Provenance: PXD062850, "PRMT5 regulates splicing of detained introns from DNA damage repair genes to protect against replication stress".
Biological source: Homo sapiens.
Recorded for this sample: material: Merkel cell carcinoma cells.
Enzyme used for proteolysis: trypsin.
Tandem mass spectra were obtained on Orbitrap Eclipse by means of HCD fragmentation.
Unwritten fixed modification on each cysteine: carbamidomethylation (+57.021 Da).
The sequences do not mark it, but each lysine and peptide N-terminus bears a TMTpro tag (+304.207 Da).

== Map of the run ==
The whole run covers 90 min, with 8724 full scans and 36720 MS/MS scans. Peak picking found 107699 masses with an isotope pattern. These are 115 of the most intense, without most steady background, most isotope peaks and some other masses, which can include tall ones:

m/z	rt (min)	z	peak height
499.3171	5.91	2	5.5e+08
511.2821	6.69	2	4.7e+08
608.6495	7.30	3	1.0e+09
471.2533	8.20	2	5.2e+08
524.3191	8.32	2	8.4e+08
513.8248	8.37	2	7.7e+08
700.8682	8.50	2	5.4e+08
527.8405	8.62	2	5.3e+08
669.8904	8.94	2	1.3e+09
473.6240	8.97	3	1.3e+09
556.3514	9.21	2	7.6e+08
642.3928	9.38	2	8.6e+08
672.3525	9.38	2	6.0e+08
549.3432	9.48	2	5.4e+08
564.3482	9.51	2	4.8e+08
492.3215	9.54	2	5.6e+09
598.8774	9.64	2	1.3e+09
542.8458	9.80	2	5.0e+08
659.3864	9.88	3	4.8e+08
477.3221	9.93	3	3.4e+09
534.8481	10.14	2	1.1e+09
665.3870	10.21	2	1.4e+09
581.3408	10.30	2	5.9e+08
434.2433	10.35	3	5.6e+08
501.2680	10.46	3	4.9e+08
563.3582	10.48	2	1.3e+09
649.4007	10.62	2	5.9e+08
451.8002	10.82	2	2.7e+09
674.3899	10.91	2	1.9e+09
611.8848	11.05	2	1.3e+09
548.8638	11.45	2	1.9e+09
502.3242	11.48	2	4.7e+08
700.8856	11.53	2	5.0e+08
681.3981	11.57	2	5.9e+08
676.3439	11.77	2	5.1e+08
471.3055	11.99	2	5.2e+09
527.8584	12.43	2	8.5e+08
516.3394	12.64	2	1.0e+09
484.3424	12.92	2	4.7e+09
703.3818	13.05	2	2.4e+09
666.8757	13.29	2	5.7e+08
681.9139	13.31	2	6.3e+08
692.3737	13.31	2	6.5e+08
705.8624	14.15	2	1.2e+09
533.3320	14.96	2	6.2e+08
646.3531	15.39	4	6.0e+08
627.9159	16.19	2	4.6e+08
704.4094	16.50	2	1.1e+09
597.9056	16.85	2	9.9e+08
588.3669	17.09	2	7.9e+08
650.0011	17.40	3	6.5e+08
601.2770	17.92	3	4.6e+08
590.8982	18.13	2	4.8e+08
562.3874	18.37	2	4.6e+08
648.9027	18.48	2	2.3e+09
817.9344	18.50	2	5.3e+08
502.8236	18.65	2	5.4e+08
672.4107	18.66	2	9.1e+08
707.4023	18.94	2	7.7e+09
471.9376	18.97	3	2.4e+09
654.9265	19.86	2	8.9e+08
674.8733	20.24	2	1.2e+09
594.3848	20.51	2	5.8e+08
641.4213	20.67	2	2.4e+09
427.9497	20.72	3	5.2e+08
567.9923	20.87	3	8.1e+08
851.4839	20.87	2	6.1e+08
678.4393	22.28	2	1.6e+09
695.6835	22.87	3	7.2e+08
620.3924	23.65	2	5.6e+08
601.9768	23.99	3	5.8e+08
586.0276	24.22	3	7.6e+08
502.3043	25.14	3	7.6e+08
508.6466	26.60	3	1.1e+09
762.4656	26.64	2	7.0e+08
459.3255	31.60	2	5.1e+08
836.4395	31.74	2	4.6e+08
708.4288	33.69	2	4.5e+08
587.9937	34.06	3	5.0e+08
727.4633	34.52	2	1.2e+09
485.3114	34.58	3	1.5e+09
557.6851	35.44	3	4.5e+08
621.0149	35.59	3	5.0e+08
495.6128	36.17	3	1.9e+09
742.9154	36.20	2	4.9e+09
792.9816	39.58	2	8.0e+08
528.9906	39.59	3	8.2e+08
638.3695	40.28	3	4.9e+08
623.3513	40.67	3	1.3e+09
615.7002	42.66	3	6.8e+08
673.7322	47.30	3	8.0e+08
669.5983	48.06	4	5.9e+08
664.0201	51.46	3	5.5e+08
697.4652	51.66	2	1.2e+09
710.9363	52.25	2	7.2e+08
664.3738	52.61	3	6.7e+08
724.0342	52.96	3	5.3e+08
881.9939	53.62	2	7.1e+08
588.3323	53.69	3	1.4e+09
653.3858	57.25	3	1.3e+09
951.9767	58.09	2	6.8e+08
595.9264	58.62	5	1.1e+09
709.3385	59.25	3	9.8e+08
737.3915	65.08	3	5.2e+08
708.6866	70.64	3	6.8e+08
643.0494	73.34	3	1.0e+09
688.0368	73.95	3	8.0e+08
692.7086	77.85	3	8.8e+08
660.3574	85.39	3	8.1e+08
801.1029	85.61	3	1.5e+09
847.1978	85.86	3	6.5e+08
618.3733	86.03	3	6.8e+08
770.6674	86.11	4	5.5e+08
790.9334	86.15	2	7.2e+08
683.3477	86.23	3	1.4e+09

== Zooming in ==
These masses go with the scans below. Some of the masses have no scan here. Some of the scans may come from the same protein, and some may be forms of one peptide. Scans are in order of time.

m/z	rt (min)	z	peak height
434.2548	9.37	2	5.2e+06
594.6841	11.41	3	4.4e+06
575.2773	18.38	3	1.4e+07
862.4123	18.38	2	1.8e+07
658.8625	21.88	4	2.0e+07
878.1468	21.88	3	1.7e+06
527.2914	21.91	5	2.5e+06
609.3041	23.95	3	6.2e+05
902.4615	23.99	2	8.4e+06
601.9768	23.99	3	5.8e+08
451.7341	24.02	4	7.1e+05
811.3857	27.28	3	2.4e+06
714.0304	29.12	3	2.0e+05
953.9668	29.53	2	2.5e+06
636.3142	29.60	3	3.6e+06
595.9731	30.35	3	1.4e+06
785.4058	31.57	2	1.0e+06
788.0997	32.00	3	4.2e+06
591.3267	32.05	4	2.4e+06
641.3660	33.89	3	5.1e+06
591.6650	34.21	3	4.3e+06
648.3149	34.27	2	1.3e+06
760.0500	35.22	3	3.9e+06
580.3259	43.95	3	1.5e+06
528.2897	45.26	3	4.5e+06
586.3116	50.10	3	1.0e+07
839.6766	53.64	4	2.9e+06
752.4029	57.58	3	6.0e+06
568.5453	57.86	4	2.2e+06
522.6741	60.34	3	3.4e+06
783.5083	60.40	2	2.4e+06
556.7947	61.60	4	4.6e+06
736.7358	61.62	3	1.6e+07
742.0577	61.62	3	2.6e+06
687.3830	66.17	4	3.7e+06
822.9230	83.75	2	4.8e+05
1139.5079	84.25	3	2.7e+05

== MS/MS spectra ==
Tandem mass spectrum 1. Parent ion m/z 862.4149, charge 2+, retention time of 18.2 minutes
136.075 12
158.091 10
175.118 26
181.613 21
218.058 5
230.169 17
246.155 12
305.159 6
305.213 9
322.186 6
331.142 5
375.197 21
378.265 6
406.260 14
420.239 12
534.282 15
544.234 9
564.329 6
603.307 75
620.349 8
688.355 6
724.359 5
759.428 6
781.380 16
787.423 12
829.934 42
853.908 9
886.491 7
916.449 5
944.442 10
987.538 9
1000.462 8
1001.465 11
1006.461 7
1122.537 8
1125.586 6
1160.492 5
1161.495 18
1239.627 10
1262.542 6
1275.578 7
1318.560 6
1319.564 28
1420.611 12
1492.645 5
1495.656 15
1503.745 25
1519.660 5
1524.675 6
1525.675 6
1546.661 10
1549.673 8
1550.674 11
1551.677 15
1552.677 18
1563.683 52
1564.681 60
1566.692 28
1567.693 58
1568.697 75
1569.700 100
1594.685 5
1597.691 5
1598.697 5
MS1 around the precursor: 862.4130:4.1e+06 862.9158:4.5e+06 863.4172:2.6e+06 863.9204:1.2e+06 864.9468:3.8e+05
Matched peaks: 175.118 [y1]; 1161.495 [b8]; 781.380 [b5]; 406.260 [b1]; 136.075 [imm. Y]; 944.442 [b6]; 158.091 [y1-NH3]; 305.213 [whole tag]; 1000.462 [y8]; 620.349 [y5]; 1318.560 [y11]; 378.265 [a1]; 305.159 [y2-NH3]; 322.186 [y2]; 564.329 [b3]; 724.359 [b4]; 1160.492 [y9]; 916.449 [a6]
Putative peptide: TGTCGYCGLQFR [99%]
Protein: NADH dehydrogenase [ubiquinone] iron-sulfur protein 6, mitochondrial (NDUFS6, O75380)

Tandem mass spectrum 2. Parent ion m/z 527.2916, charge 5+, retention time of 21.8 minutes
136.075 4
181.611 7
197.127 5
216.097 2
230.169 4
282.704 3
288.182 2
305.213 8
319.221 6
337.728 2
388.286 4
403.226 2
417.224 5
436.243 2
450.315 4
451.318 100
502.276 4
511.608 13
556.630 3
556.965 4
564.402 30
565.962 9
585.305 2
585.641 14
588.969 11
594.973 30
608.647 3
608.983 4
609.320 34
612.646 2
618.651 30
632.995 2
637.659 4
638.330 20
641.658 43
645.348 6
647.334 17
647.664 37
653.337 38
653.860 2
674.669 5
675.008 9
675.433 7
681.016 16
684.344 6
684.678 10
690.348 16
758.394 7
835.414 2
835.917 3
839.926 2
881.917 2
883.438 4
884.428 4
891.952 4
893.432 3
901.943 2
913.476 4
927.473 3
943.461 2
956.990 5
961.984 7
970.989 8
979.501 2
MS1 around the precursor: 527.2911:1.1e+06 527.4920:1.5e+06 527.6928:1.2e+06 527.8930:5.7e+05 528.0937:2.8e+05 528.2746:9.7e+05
Matched peaks: 451.318 [y1]; 647.664 [b14³⁺]; 564.402 [y2]; 618.651 [b13³⁺]; 594.973 [b12³⁺]; 690.348 [b15³⁺]; 511.608 [b10³⁺]; 565.962 [b11³⁺]; 970.989 [b14²⁺]; 305.213 [whole tag]; 961.984 [b14-H2O²⁺]; 758.394 [b10-NH3²⁺]; 675.433 [y3-NH3]; 645.348 [b8-NH3²⁺]; 417.224 [b4²⁺]; 883.438 [b12-NH3²⁺]; 502.276 [b6²⁺]; 136.075 [imm. Y]; 891.952 [b12²⁺]; 927.473 [b13²⁺]; 282.704 [y2²⁺]; 288.182 [b2²⁺]; 216.097 [int SQ]; 839.926 [b11-NH3²⁺]; 653.860 [b8²⁺]; 436.243 [b8³⁺]
Putative peptide: NREELGFRPEYSASQLK [99%]
Protein: Poly [ADP-ribose] polymerase 1 (PARP1, P09874)

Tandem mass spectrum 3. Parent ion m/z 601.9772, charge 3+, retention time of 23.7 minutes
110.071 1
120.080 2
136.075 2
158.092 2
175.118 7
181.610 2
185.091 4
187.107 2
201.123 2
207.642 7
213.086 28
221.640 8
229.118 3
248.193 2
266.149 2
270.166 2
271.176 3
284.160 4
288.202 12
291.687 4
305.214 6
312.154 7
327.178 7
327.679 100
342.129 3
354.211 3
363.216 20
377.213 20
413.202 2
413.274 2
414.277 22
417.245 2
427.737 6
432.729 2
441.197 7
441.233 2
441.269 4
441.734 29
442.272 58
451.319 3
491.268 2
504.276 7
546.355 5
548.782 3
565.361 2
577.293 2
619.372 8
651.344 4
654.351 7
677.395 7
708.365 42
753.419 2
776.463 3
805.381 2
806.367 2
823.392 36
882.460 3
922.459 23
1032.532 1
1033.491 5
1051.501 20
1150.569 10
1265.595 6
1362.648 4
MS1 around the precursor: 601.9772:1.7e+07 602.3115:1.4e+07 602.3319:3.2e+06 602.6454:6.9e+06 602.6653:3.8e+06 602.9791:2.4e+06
Matched peaks: 327.679 [b3²⁺]; 442.272 [b1]; 708.365 [y6]; 823.392 [y7]; 441.734 [b5²⁺]; 213.086 [int PD]; 922.459 [y8]; 414.277 [a1]; 1051.501 [y9]; 377.213 [b4²⁺]; 288.202 [y2]; 1150.569 [y10]; 221.640 [b1²⁺]; 441.197 [int PDVE]; 312.154 [int PDV]; 175.118 [y1]; 654.351 [b3]; 504.276 [y4]; 1265.595 [y11]; 305.214 [whole tag]; 1033.491 [y9-H2O]; 1362.648 [y12]; 651.344 [y5]; 185.091 [int PD-CO]; 882.460 [b5]; 548.782 [b7²⁺]; 229.118 [int VE]; 271.176 [y2-NH3]; 201.123 [int VE-CO]; 577.293 [b8²⁺]; 270.166 [b2²⁺]; 753.419 [b4]; 120.080 [imm. F]; 432.729 [b5-H2O²⁺]; 491.268 [b6²⁺]; 805.381 [y7-H2O]; 158.092 [y1-NH3]; 417.245 [y3]; 806.367 [y7-NH3]; 110.071 [imm. H]
Putative peptide: HPDVEVDGFSELR [99%]
Protein: Poly [ADP-ribose] polymerase 1 (PARP1, P09874)

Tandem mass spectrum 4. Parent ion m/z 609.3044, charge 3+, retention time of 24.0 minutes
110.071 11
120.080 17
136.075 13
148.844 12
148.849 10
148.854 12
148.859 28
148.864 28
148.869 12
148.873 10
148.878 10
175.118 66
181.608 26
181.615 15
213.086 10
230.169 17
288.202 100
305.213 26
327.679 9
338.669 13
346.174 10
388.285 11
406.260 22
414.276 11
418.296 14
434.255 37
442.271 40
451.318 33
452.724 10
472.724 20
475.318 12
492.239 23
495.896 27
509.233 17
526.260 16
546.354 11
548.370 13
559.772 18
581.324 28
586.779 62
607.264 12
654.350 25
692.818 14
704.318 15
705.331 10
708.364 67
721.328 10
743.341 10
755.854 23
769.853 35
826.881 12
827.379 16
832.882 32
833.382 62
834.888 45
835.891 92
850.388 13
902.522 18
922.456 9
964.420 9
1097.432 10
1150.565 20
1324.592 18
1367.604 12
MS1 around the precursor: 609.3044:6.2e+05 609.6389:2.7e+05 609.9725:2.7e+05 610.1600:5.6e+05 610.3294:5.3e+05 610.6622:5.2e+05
Matched peaks: none made
Putative peptide: unidentified

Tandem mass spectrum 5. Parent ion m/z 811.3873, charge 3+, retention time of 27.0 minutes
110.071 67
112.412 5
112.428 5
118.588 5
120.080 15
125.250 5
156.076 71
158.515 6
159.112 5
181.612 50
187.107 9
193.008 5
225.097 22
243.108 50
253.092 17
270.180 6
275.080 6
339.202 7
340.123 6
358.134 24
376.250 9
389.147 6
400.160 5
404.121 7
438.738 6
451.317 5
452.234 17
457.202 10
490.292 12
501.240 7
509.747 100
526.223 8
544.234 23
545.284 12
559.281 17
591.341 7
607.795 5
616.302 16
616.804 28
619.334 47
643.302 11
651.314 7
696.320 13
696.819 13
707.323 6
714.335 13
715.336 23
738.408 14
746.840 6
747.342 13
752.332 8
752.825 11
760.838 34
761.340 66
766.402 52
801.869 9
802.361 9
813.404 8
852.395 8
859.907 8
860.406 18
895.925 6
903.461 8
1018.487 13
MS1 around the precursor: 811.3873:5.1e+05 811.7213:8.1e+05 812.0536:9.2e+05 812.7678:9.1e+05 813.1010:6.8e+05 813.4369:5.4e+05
Matched peaks: 509.747 [b6²⁺]; 156.076 [y1]; 110.071 [imm. H]; 766.402 [b4]; 243.108 [y2]; 619.334 [b3]; 760.838 [b10²⁺]; 358.134 [y3]; 544.234 [y5]; 225.097 [y2-H2O]; 559.281 [b7²⁺]; 253.092 [int HD]; 452.234 [b5²⁺]; 616.302 [b8²⁺]; 120.080 [imm. F]; 738.408 [a4]; 714.335 [y7]; 696.819 [b9²⁺ isotope]; 1018.487 [b6]; 696.320 [b9²⁺]; 490.292 [b2]; 643.302 [y6]; 457.202 [y4]; 376.250 [b1]; 187.107 [int VS]; 813.404 [y8]; 752.332 [b10-NH3²⁺]; 903.461 [b5]; 859.907 [b12²⁺]; 526.223 [y5-H2O]; 591.341 [a3]; 404.121 [int NCE]; 275.080 [int NC]; 340.123 [y3-H2O]; 389.147 [int CEV]; 270.180 [int VVA]; 607.795 [b8-NH3²⁺]; 159.112 [int VS-CO]; 400.160 [int FHD]
Putative peptide: ANEFHDVNCEVVAVSVDSH [99%]
Protein: Thioredoxin-dependent peroxide reductase, mitochondrial (PRDX3, P30048)

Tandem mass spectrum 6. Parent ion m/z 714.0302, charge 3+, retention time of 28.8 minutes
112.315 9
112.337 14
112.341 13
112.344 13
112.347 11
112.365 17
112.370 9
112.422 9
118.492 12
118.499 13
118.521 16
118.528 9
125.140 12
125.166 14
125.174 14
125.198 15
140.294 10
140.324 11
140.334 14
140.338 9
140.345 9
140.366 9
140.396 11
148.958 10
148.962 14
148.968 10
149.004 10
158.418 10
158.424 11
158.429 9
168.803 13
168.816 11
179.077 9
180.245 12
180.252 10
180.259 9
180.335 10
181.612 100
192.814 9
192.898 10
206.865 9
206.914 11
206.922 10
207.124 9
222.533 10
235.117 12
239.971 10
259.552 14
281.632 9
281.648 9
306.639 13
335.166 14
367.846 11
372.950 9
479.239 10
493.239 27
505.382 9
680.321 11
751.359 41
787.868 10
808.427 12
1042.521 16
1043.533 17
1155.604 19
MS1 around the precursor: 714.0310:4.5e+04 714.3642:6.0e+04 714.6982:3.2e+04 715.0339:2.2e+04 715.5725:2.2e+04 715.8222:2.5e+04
Matched peaks: 751.359 [b4]; 493.239 [b6²⁺]; 1155.604 [y10]; 1043.533 [y9 isotope]; 1042.521 [y9]; 808.427 [y7]; 680.321 [b3]
Putative peptide: EDMAPHIYAVAQTAYR [90%]
Protein: Unconventional myosin-XVIIIa (MYO18A, Q92614)

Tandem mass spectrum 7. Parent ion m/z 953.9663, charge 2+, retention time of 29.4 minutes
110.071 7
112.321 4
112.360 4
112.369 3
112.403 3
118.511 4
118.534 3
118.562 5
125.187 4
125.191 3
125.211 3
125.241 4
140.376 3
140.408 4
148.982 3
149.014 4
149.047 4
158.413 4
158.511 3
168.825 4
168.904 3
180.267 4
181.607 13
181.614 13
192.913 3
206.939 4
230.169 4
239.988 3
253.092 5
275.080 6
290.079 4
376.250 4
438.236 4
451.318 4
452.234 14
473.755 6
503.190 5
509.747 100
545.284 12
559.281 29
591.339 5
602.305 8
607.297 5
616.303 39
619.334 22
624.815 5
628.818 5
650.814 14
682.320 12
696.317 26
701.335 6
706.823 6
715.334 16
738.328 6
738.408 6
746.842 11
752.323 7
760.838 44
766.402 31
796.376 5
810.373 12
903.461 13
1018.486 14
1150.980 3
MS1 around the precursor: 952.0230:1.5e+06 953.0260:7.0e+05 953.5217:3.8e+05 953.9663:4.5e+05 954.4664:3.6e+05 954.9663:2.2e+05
Against scan 5, this peptide measures about 525.22 Da lighter. Recurring here: that scan's b3, b4, b5, b6, b7²⁺, b8²⁺, b9²⁺ and b10²⁺.
Matched peaks: 760.838 [b10²⁺]; 616.303 [b8²⁺]; 766.402 [b4]; 559.281 [b7²⁺]; 696.317 [b9²⁺]; 619.334 [b3]; 1018.486 [b6]; 903.461 [b5]; 810.373 [b11²⁺]; 602.305 [b3-NH3]; 110.071 [imm. H]; 752.323 [b10-NH3²⁺]; 738.408 [a4]; 275.080 [int NC]; 591.339 [a3]; 607.297 [b8-H2O²⁺]; 253.092 [int HD]; 503.190 [int VNCE]; 376.250 [b1]; 290.079 [int CE]
Putative peptide: ANEFHDVNCEVVAV [99%]
Protein: Thioredoxin-dependent peroxide reductase, mitochondrial (PRDX3, P30048)

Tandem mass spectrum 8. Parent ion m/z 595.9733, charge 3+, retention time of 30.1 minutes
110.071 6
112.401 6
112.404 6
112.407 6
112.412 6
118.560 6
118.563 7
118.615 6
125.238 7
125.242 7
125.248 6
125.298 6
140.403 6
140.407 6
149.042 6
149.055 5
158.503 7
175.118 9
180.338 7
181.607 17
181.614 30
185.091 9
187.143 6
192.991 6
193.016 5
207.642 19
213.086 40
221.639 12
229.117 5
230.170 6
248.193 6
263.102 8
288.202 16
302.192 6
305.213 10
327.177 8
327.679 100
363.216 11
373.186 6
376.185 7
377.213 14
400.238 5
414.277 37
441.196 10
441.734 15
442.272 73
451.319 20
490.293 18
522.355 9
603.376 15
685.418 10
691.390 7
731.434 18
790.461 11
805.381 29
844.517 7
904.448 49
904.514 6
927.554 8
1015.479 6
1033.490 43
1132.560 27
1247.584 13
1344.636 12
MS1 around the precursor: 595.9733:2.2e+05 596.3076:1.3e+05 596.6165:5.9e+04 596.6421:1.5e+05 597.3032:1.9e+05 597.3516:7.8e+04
Matched peaks: 327.679 [b3²⁺]; 442.272 [b1]; 904.448 [y8]; 1033.490 [y9]; 213.086 [int PD]; 414.277 [a1]; 805.381 [y7]; 1132.560 [y10]; 288.202 [y2]; 441.734 [b5²⁺]; 377.213 [b4²⁺]; 1247.584 [y11]; 221.639 [b1²⁺]; 1344.636 [y12]; 305.213 [whole tag]; 441.196 [int PDVE]; 185.091 [int PD-CO]; 175.118 [y1]; 1015.479 [y9-H2O]; 110.071 [imm. H]; 229.117 [int VE]
Putative peptide: HPDVEVDGFS[-18.0106]ELR [40%] or HPDVEVD[-18.0106]GFSELR [30%] or HPDVEVDGFSE[-18.0106]LR [20%]
The doubt is over which residue is modified.
Protein: Poly [ADP-ribose] polymerase 1 (PARP1, P09874)

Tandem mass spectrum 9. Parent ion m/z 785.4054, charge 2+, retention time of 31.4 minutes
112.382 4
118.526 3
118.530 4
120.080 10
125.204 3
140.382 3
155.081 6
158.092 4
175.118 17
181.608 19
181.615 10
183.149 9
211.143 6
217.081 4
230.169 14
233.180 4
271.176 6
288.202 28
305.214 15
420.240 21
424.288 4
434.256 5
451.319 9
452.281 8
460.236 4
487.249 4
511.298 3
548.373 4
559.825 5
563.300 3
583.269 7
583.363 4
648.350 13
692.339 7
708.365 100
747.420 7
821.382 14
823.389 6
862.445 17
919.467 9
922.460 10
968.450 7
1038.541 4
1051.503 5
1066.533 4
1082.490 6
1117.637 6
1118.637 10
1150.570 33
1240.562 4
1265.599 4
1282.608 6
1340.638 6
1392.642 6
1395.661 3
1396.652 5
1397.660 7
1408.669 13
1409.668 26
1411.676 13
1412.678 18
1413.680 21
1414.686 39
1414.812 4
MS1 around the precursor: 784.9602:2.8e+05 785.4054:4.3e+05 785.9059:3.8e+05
Compared with scan 3, the neutral mass is about 234.11 Da lighter. Shared peaks include that scan's y1, y2, y6, y7, y8, y9 and y10. Shifted by that mass: that scan's b3 to 420.240 (b1 here), b5 to 648.350 (b3 here).
Matched peaks: 708.365 [y6]; 1150.570 [y10]; 288.202 [y2]; 420.240 [b1]; 175.118 [y1]; 862.445 [b5]; 305.214 [whole tag]; 648.350 [b3]; 922.460 [y8]; 120.080 [imm. F]; 919.467 [b6]; 747.420 [b4]; 271.176 [y2-NH3]; 1282.608 [b9]; 823.389 [y7]; 1051.503 [y9]; 217.081 [int SE]; 158.092 [y1-NH3]; 1038.541 [a7]; 487.249 [y4-NH3]; 1066.533 [b7]
Putative peptide: DVEVDGFSELR [99%]
Protein: Poly [ADP-ribose] polymerase 1 (PARP1, P09874)

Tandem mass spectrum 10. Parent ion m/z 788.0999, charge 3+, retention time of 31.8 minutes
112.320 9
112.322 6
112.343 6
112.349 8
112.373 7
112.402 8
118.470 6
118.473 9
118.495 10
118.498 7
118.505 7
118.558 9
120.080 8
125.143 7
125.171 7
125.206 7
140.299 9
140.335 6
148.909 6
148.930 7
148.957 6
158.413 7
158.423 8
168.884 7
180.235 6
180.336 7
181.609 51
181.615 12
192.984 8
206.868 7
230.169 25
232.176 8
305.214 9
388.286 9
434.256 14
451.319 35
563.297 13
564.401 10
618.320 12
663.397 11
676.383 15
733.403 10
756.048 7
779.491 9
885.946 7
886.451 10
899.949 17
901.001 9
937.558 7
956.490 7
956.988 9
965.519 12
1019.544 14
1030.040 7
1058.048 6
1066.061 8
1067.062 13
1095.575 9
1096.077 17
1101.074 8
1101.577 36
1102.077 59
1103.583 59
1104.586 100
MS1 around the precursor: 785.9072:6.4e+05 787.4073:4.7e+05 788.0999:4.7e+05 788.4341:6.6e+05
Matched peaks: 451.319 [y1]; 899.949 [b13²⁺]; 676.383 [b3]; 1019.544 [b6-NH3]; 434.256 [b1]; 563.297 [b2]; 733.403 [b4]; 564.401 [y2]; 305.214 [whole tag]; 956.988 [b14²⁺ isotope]; 779.491 [y4]; 120.080 [imm. F]; 937.558 [y6]; 956.490 [b14²⁺]
Putative peptide: EELGFRPEYSASQLK [99%]
Protein: Poly [ADP-ribose] polymerase 1 (PARP1, P09874)

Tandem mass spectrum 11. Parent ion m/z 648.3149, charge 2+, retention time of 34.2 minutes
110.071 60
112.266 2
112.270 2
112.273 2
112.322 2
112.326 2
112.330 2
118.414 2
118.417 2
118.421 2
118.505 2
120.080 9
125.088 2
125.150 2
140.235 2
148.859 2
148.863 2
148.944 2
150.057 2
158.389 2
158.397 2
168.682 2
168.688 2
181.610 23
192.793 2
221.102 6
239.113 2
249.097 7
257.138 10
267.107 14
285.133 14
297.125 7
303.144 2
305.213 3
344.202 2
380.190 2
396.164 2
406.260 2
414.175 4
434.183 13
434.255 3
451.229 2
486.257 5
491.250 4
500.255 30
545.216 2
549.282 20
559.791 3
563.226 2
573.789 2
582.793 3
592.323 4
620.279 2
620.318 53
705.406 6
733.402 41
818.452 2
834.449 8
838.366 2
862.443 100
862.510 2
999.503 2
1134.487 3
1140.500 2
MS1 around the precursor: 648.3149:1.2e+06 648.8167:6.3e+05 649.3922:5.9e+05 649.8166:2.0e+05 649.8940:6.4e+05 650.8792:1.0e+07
Matched peaks: 862.443 [b5]; 110.071 [imm. H]; 620.318 [b3]; 733.402 [b4]; 500.255 [b6²⁺]; 549.282 [b2]; 285.133 [int HF]; 267.107 [int EH]; 434.183 [y3]; 257.138 [int HF-CO]; 120.080 [imm. F]; 834.449 [a5]; 249.097 [int EH-H2O]; 297.125 [y2]; 705.406 [a4]; 592.323 [a3]; 491.250 [b6-H2O²⁺]; 414.175 [int EHF]; 434.255 [b1]; 305.213 [whole tag]; 239.113 [int EH-CO]; 999.503 [b6]; 545.216 [y4-H2O]; 563.226 [y4]; 150.057 [y1]; 406.260 [a1]; 451.229 [int AIEH]; 380.190 [int IEH]; 573.789 [b7²⁺]; 396.164 [int EHF-H2O]
Putative peptide: EDAIEHFM [99%]
Protein: Poly [ADP-ribose] polymerase 1 (PARP1, P09874)

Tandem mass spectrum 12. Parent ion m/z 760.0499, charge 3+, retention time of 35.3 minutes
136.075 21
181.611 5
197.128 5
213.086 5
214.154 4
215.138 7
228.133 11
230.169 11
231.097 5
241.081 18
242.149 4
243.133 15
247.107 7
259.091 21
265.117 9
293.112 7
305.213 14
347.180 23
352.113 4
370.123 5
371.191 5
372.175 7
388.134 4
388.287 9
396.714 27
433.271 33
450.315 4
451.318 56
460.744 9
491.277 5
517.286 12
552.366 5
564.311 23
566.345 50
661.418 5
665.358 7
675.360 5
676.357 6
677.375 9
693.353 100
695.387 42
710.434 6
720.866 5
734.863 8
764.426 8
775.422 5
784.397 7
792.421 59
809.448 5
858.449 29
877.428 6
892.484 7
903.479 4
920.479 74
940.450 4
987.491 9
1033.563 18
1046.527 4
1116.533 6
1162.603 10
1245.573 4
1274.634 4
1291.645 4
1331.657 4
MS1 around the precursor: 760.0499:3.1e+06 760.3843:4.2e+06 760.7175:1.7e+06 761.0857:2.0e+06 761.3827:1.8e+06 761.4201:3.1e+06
Matched peaks: 693.353 [b3]; 920.479 [b5]; 792.421 [b4]; 451.318 [y1]; 566.345 [y2]; 695.387 [y3]; 433.271 [b1]; 858.449 [y4]; 564.311 [b2]; 136.075 [imm. Y]; 259.091 [int EE]; 241.081 [int EE-H2O]; 1033.563 [b6]; 243.133 [int LE]; 305.213 [whole tag]; 228.133 [int VQ]; 1162.603 [b7]; 265.117 [int EY-CO]; 987.491 [y5]; 677.375 [y3-H2O]; 764.426 [a4]; 734.863 [y9-H2O²⁺]; 892.484 [a5]; 665.358 [a3]; 372.175 [int LEE]; 784.397 [y10-H2O²⁺]; 293.112 [int EY]; 215.138 [int LE-CO]; 1116.533 [y6]; 231.097 [int EE-CO]; 370.123 [int EEE-H2O]; 371.191 [int QLE]; 388.134 [int EEE]; 1291.645 [b8]; 1245.573 [y7]; 214.154 [int QL-CO]; 242.149 [int QL]
Putative peptide: QMEVQLEEEYEDK [99%]
Protein: Unconventional myosin-XVIIIa (MYO18A, Q92614)

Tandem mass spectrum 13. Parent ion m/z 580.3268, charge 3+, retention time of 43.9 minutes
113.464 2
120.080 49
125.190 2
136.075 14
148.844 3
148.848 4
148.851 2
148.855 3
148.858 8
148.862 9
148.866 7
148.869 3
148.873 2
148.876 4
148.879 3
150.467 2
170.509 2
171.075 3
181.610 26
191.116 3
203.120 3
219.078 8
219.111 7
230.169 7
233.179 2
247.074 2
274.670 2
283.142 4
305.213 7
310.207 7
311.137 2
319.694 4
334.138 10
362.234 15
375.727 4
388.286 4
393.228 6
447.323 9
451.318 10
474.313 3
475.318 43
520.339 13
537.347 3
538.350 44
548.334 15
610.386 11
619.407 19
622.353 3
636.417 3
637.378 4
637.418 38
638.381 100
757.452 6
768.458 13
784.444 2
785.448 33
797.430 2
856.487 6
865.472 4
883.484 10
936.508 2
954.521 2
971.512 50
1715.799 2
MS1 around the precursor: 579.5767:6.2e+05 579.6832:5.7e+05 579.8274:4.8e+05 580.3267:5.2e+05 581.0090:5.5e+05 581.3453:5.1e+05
Matched peaks: 638.381 [b3]; 971.512 [b6]; 120.080 [imm. F]; 538.350 [y2]; 475.318 [b2]; 637.418 [y3]; 785.448 [b4]; 619.407 [y3-H2O]; 362.234 [b1]; 136.075 [imm. Y]; 520.339 [y2-H2O]; 768.458 [y4]; 610.386 [a3]; 883.484 [y5]; 451.318 [y1]; 334.138 [int FAD]; 447.323 [a2]; 219.078 [int DM-CO]; 310.207 [y3-H2O²⁺]; 305.213 [whole tag]; 219.111 [int FA]; 757.452 [a4]; 856.487 [b5]; 375.727 [y4-H2O²⁺]; 283.142 [int YF-CO]; 865.472 [y5-H2O]; 191.116 [int FA-CO]; 311.137 [int YF]; 247.074 [int DM]; 954.521 [y6]; 936.508 [y6-H2O]
Putative peptide: GIYFADMVSK [99%]
Protein: Poly [ADP-ribose] polymerase 1 (PARP1, P09874)

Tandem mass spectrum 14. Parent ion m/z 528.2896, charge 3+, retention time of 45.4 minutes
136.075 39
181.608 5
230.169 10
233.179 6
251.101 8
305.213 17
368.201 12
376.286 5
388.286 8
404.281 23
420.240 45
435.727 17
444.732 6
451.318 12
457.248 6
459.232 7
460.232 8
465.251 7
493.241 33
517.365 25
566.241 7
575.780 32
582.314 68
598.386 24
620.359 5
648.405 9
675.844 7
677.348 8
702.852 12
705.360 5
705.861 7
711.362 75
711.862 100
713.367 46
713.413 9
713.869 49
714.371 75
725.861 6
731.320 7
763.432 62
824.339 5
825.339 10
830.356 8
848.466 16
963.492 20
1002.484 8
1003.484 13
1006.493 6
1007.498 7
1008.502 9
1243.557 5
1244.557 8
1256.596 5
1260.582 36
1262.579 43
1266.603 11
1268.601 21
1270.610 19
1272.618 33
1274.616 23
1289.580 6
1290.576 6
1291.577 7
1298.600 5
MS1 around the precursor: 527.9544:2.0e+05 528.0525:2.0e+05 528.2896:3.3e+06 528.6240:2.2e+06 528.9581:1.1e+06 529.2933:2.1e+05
Matched peaks: 582.314 [y7²⁺]; 420.240 [b1]; 598.386 [y2]; 305.213 [whole tag]; 848.466 [b5]; 451.318 [y1]; 368.201 [y3²⁺]; 620.359 [b3]
Putative peptide: DLSLDDFK with a sodium ion in place of a proton (+21.982 Da); the site is not settled [90%]
Protein: Thioredoxin-dependent peroxide reductase, mitochondrial (PRDX3, P30048)

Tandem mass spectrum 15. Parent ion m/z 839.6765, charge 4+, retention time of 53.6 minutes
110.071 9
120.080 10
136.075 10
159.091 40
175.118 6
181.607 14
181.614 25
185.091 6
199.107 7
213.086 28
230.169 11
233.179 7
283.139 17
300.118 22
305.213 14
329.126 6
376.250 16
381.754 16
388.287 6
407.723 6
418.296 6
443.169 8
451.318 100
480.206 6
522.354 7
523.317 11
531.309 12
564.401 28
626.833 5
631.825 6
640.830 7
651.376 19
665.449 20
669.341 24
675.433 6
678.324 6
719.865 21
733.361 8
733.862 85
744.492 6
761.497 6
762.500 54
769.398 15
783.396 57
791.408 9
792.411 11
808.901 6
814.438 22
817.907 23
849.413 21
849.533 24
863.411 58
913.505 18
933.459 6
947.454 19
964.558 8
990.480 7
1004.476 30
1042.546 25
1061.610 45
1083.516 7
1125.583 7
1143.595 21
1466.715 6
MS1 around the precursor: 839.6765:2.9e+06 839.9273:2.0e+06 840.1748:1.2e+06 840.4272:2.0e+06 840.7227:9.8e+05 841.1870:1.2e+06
Matched peaks: 451.318 [y1]; 733.862 [b10²⁺]; 863.411 [b12²⁺]; 783.396 [b11²⁺]; 762.500 [y4]; 1061.610 [y7]; 159.091 [imm. W]; 1004.476 [b15²⁺]; 213.086 [int PD]; 564.401 [y2]; 1042.546 [b6]; 669.341 [b9²⁺]; 849.533 [y5]; 814.438 [b4]; 300.118 [int PDS]; 1143.595 [b7]; 665.449 [y3]; 651.376 [b3]; 947.454 [b14²⁺]; 913.505 [b5]; 283.139 [int PAN]; 376.250 [b1]; 381.754 [y4²⁺]; 305.213 [whole tag]; 531.309 [y7²⁺]; 523.317 [b2]; 120.080 [imm. F]; 136.075 [imm. Y]; 110.071 [imm. H]; 443.169 [int CPAN]; 964.558 [y6]; 1125.583 [b7-H2O]; 199.107 [int TP]; 640.830 [b8²⁺]; 1466.715 [b10]; 744.492 [y4-H2O]; 185.091 [int SP]; 631.825 [b8-H2O²⁺]; 329.126 [int CPA]
Putative peptide: AFQYVETHGEVCPANWTPDSPTIK [99%]
Protein: Thioredoxin-dependent peroxide reductase, mitochondrial (PRDX3, P30048)

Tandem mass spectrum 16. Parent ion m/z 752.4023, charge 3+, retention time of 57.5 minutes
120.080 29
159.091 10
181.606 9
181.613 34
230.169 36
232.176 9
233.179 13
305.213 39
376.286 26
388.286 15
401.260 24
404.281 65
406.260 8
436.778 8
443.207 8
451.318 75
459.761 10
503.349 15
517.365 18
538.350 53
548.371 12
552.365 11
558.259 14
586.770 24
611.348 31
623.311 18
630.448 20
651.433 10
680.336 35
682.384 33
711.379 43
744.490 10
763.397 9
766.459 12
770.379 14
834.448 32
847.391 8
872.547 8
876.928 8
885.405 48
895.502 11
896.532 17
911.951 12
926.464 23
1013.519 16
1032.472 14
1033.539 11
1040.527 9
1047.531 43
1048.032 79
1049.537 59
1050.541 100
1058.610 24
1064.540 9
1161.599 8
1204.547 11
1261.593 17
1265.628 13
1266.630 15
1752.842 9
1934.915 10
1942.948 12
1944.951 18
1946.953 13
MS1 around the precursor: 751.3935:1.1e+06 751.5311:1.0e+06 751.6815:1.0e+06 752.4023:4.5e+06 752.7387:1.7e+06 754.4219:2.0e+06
Matched peaks: 451.318 [y1]; 404.281 [b1]; 711.379 [y10²⁺]; 305.213 [whole tag]; 834.448 [b5]; 120.080 [imm. F]; 376.286 [a1]; 926.464 [y14²⁺]; 896.532 [y6]; 503.349 [b2]; 1033.539 [y7]; 552.365 [y2]; 1752.842 [y13]; 876.928 [y13²⁺]; 1161.599 [y8]
Putative peptide: VVSEDFLQDVSASTK + a sodium ion in place of a proton (+21.982 Da) (site open) [90%]
Protein: Poly [ADP-ribose] polymerase 1 (PARP1, P09874)

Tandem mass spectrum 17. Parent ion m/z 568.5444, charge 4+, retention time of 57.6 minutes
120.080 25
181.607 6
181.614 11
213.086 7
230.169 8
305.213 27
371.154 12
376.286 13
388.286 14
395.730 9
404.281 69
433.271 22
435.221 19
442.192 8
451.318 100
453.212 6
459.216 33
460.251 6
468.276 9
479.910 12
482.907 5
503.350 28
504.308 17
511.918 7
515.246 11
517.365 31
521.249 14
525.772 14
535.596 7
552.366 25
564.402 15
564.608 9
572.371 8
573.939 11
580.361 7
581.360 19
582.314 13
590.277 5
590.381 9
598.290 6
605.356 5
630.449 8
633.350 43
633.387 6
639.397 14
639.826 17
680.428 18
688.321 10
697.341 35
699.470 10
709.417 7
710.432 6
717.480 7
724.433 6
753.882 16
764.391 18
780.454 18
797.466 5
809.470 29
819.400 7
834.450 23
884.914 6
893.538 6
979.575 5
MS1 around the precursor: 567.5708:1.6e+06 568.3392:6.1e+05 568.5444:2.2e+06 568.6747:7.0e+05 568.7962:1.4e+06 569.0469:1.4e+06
Against scan 16, this peptide measures about 15.96 Da heavier. Shared peaks include that scan's b1, b2, b5, y1 and y2. Shifted by that mass, divided by the ion's charge: scan 16's y13²⁺ to 884.914.
Matched peaks: 451.318 [y1]; 404.281 [b1]; 503.350 [b2]; 305.213 [whole tag]; 552.366 [y2]; 120.080 [imm. F]; 834.450 [b5]; 639.397 [y3]; 376.286 [a1]; 590.381 [b3]; 572.371 [b3-H2O]; 710.432 [y4]; 884.914 [y13²⁺]; 797.466 [y5]
Putative peptide: VVSEDFLQDVSASTK and a calcium ion in place of two protons (+37.947 Da), position not fixed by the fragments [90%]
Protein: Poly [ADP-ribose] polymerase 1 (PARP1, P09874)

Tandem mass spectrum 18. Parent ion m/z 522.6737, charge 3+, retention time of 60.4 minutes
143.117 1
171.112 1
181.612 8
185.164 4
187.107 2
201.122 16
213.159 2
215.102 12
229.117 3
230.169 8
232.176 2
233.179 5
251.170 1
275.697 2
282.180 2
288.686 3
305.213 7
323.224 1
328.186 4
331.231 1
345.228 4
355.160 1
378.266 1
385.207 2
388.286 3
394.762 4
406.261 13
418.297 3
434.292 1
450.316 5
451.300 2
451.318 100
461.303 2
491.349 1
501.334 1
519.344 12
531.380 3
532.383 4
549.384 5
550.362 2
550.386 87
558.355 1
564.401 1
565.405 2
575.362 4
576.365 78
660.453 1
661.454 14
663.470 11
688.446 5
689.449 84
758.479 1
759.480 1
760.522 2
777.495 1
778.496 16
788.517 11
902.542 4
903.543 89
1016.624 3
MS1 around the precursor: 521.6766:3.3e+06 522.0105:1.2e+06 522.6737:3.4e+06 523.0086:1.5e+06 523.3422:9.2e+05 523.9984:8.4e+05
Matched peaks: 451.318 [y1]; 903.543 [b6]; 550.386 [y2]; 689.449 [b4]; 576.365 [b3]; 201.122 [int DI-CO]; 778.496 [y4]; 661.454 [a4]; 406.261 [b1]; 215.102 [int VD]; 519.344 [b2]; 788.517 [b5]; 663.470 [y3]; 305.213 [whole tag]; 185.164 [int LV-CO]; 328.186 [int LVD]; 1016.624 [b7]; 229.117 [int DI]; 275.697 [y2²⁺]; 213.159 [int LV]; 760.522 [a5]; 385.207 [int GLVD]; 187.107 [int VD-CO]; 143.117 [int LG-CO]; 558.355 [b3-H2O]; 501.334 [b2-H2O]; 434.292 [y1-NH3]; 171.112 [int LG]; 491.349 [a2]; 378.266 [a1]
Putative peptide: TLGLVDIVK [99%]
Protein: Poly [ADP-ribose] polymerase 1 (PARP1, P09874)

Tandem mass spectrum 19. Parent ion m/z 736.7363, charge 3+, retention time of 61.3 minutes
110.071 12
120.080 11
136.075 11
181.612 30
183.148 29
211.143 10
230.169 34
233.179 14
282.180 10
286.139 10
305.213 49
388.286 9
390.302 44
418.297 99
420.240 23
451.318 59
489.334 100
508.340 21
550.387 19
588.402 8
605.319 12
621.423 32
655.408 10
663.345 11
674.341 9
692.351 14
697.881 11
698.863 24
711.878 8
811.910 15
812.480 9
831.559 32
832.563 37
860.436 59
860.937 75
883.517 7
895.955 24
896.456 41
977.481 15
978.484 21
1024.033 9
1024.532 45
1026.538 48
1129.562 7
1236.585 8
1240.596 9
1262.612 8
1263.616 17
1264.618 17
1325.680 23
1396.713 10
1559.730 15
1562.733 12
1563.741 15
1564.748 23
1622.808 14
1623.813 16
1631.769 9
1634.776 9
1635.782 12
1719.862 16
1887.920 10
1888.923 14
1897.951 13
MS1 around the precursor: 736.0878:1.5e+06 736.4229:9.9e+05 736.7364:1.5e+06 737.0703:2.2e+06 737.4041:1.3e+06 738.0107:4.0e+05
Matched peaks: none made
Putative peptide: unassigned

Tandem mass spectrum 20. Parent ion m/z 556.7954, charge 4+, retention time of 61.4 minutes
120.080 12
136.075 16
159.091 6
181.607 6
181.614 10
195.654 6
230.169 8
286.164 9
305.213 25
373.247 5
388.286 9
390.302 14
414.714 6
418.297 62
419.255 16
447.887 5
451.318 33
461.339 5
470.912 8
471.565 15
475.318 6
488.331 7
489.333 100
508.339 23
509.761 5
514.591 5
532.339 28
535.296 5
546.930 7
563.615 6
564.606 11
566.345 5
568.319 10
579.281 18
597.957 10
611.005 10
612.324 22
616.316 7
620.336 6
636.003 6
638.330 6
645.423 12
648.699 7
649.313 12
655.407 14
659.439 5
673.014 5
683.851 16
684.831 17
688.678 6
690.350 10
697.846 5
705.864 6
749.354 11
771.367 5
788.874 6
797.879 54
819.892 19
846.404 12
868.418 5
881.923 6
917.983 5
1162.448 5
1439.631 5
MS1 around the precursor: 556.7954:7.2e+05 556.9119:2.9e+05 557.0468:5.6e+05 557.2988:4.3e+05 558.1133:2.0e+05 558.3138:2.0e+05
Matched peaks: 489.333 [b2]; 418.297 [b1]; 451.318 [y1]; 305.213 [whole tag]; 508.339 [y2]; 819.892 [y12²⁺]; 136.075 [imm. Y]; 390.302 [a1]; 655.407 [y3]; 120.080 [imm. F]; 461.339 [a2]; 771.367 [y11²⁺]; 868.418 [y13²⁺]
Putative peptide: IAPPEAPVTGYMFGK with a calcium ion in place of two protons (+37.947 Da); the site is not settled [90%]
Protein: Poly [ADP-ribose] polymerase 1 (PARP1, P09874)

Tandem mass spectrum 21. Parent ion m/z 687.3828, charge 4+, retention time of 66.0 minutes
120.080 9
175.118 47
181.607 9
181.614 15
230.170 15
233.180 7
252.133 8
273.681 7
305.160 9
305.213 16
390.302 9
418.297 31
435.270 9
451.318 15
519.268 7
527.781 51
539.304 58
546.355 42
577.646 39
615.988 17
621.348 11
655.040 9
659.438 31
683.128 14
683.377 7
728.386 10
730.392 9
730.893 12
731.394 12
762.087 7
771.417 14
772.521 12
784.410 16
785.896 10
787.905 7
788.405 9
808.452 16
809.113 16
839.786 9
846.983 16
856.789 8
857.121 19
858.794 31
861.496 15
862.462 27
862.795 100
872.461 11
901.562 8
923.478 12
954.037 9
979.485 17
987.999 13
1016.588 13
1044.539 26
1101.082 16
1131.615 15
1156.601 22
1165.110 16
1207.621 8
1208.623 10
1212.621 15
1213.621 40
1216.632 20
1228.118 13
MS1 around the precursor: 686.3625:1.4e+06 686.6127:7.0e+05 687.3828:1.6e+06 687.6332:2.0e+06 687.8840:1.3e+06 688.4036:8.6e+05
Matched peaks: 539.304 [y9³⁺]; 527.781 [y7²⁺]; 175.118 [y1]; 546.355 [b2]; 577.646 [y10³⁺]; 418.297 [b1]; 659.438 [b3]; 1044.539 [y13²⁺]; 1156.601 [y15-NH3²⁺]; 615.988 [y11³⁺]; 979.485 [y12-NH3²⁺]; 1101.082 [y14²⁺]; 809.113 [b14³⁺]; 846.983 [b9²⁺]; 808.452 [y9²⁺]; 1165.110 [y15²⁺]; 784.410 [y5]; 305.213 [whole tag]; 1131.615 [b7]; 771.417 [b13³⁺]; 683.128 [precursor-NH3⁴⁺]; 1016.588 [b6]; 987.999 [y12²⁺]; 923.478 [y11²⁺]; 772.521 [b4]; 621.348 [y4]; 655.040 [b11³⁺]; 120.080 [imm. F]; 435.270 [y3]; 305.160 [y2-NH3]; 390.302 [a1]; 901.562 [b5]; 519.268 [y7-NH3²⁺]; 683.377 [precursor-NH3⁴⁺ isotope]
Putative peptide: LQLLEDDKENRYWIFR [99%]
Protein: Poly [ADP-ribose] polymerase 1 (PARP1, P09874)

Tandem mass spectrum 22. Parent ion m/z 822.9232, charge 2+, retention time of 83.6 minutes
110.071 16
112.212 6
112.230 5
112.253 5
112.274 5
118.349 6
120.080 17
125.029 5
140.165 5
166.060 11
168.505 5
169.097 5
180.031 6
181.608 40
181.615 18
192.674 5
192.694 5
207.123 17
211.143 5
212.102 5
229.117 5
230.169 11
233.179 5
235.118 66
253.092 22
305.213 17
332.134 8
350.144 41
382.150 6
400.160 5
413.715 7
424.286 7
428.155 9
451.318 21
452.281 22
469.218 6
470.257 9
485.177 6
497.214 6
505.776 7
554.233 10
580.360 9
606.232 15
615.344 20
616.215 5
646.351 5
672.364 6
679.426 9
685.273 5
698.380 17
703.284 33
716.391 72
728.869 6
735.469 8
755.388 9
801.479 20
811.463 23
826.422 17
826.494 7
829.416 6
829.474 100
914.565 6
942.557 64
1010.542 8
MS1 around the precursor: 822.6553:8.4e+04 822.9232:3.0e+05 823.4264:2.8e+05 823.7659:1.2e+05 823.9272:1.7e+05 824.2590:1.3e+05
Matched peaks: 829.474 [b4]; 716.391 [b3]; 235.118 [int PH]; 942.557 [b5]; 350.144 [int PHD]; 703.284 [y6]; 811.463 [b4-H2O]; 452.281 [b1]; 253.092 [int HD]; 801.479 [a4]; 615.344 [b2]; 207.123 [int PH-CO]; 120.080 [imm. F]; 305.213 [whole tag]; 698.380 [b3-H2O]; 110.071 [imm. H]; 606.232 [y5]; 554.233 [int PHDFG]; 424.286 [a1]; 497.214 [int PHDF]; 914.565 [a5]; 685.273 [y6-H2O]; 646.351 [b8²⁺]; 211.143 [int IP]; 400.160 [int HDF]
Putative peptide: FYTLIPHDFGM [99%]
Protein: Poly [ADP-ribose] polymerase 1 (PARP1, P09874)

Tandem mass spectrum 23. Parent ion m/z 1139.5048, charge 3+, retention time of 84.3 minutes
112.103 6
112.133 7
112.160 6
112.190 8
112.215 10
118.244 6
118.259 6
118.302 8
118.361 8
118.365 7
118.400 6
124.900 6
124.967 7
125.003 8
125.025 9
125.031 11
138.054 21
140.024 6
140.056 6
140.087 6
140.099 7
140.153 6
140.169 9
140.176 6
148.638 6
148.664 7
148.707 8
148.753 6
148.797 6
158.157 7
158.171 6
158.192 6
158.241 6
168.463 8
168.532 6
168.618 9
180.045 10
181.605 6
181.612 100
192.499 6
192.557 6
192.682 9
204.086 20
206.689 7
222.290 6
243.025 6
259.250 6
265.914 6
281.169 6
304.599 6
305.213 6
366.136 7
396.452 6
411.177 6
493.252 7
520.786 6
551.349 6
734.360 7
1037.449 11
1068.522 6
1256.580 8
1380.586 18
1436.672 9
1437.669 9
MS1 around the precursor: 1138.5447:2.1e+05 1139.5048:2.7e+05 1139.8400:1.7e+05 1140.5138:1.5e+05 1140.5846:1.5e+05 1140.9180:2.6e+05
Matched peaks: 1380.586 [b10]; 1037.449 [b7]; 1437.669 [y14-CH4SO isotope]; 1436.672 [y14-CH4SO]; 1256.580 [y12]; 493.252 [y4]; 734.360 [b4]; 1068.522 [y10]; 305.213 [whole tag]
Putative peptide: NGEEGMDIDDPFSGFPM[+15.9949]GMGGFTNVNFGR as its M+1 isotope [55%]
Protein: DnaJ homolog subfamily B member 1 (DNAJB1, P25685), if the peptide is right

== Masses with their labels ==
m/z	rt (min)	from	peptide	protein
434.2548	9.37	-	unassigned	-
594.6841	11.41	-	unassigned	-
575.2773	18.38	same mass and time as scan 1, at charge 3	TGTCGYCGLQFR	NDUFS6
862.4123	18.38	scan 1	TGTCGYCGLQFR	NDUFS6
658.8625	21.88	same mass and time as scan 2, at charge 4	NREELGFRPEYSASQLK	PARP1
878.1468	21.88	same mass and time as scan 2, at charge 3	NREELGFRPEYSASQLK	PARP1
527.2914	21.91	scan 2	NREELGFRPEYSASQLK	PARP1
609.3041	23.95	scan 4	unassigned	-
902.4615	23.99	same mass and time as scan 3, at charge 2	HPDVEVDGFSELR	PARP1
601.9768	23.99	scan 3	HPDVEVDGFSELR	PARP1
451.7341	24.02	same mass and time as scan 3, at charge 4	HPDVEVDGFSELR	PARP1
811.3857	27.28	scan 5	ANEFHDVNCEVVAVSVDSH	PRDX3
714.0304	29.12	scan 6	EDMAPHIYAVAQTAYR	MYO18A
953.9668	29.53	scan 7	ANEFHDVNCEVVAV	PRDX3
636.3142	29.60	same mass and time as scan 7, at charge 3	ANEFHDVNCEVVAV	PRDX3
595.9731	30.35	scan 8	HPDVEVDGFS[-18.0106]ELR (site uncertain)	PARP1
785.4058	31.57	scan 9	DVEVDGFSELR	PARP1
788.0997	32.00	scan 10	EELGFRPEYSASQLK	PARP1
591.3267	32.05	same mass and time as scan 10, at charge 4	EELGFRPEYSASQLK	PARP1
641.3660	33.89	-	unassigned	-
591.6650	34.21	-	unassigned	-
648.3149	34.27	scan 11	EDAIEHFM	PARP1
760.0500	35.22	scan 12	QMEVQLEEEYEDK	MYO18A
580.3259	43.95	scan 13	GIYFADMVSK	PARP1
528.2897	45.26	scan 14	DLSLDDFK, carrying a sodium ion in place of a proton (+21.982 Da) at an undetermined site	PRDX3
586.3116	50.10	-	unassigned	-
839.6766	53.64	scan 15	AFQYVETHGEVCPANWTPDSPTIK	PRDX3
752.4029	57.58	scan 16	VVSEDFLQDVSASTK with a sodium ion in place of a proton (+21.982 Da) (unlocalised)	PARP1
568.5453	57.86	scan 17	VVSEDFLQDVSASTK plus a calcium ion in place of two protons (+37.947 Da), site not determined	PARP1
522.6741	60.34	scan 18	TLGLVDIVK	PARP1
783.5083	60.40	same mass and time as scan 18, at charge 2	TLGLVDIVK	PARP1
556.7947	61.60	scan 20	IAPPEAPVTGYMFGK plus a calcium ion in place of two protons (+37.947 Da), site not determined	PARP1
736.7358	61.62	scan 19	unassigned	-
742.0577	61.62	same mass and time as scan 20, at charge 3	IAPPEAPVTGYMFGK with a calcium ion in place of two protons (+37.947 Da); the site is not settled	PARP1
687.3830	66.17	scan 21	LQLLEDDKENRYWIFR	PARP1
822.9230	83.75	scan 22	FYTLIPHDFGM	PARP1
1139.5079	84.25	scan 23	NGEEGMDIDDPFSGFPM[+15.9949]GMGGFTNVNFGR as its M+1 isotope (uncertain)	DNAJB1, if the peptide is right

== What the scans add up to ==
- Scans 2, 3, 8, 9, 10, 11, 13, 16, 17, 18, 20, 21 and 22: 11 peptides of Poly [ADP-ribose] polymerase 1 (PARP1, P09874). These scans cover residues 66-78, 166-182, 453-467, 556-564, 572-587, 608-615, 736-746 and 879-903 of its 1014 residues.
- Scans 5, 7, 14 and 15: 4 peptides of Thioredoxin-dependent peroxide reductase, mitochondrial (PRDX3, P30048). These scans cover residues 84-91, 119-137 and 218-241 of its 256 residues.
- Scans 6 and 12: 2 peptides of Unconventional myosin-XVIIIa (MYO18A, Q92614). These scans cover residues 468-483 and 1610-1622 of its 2054 residues.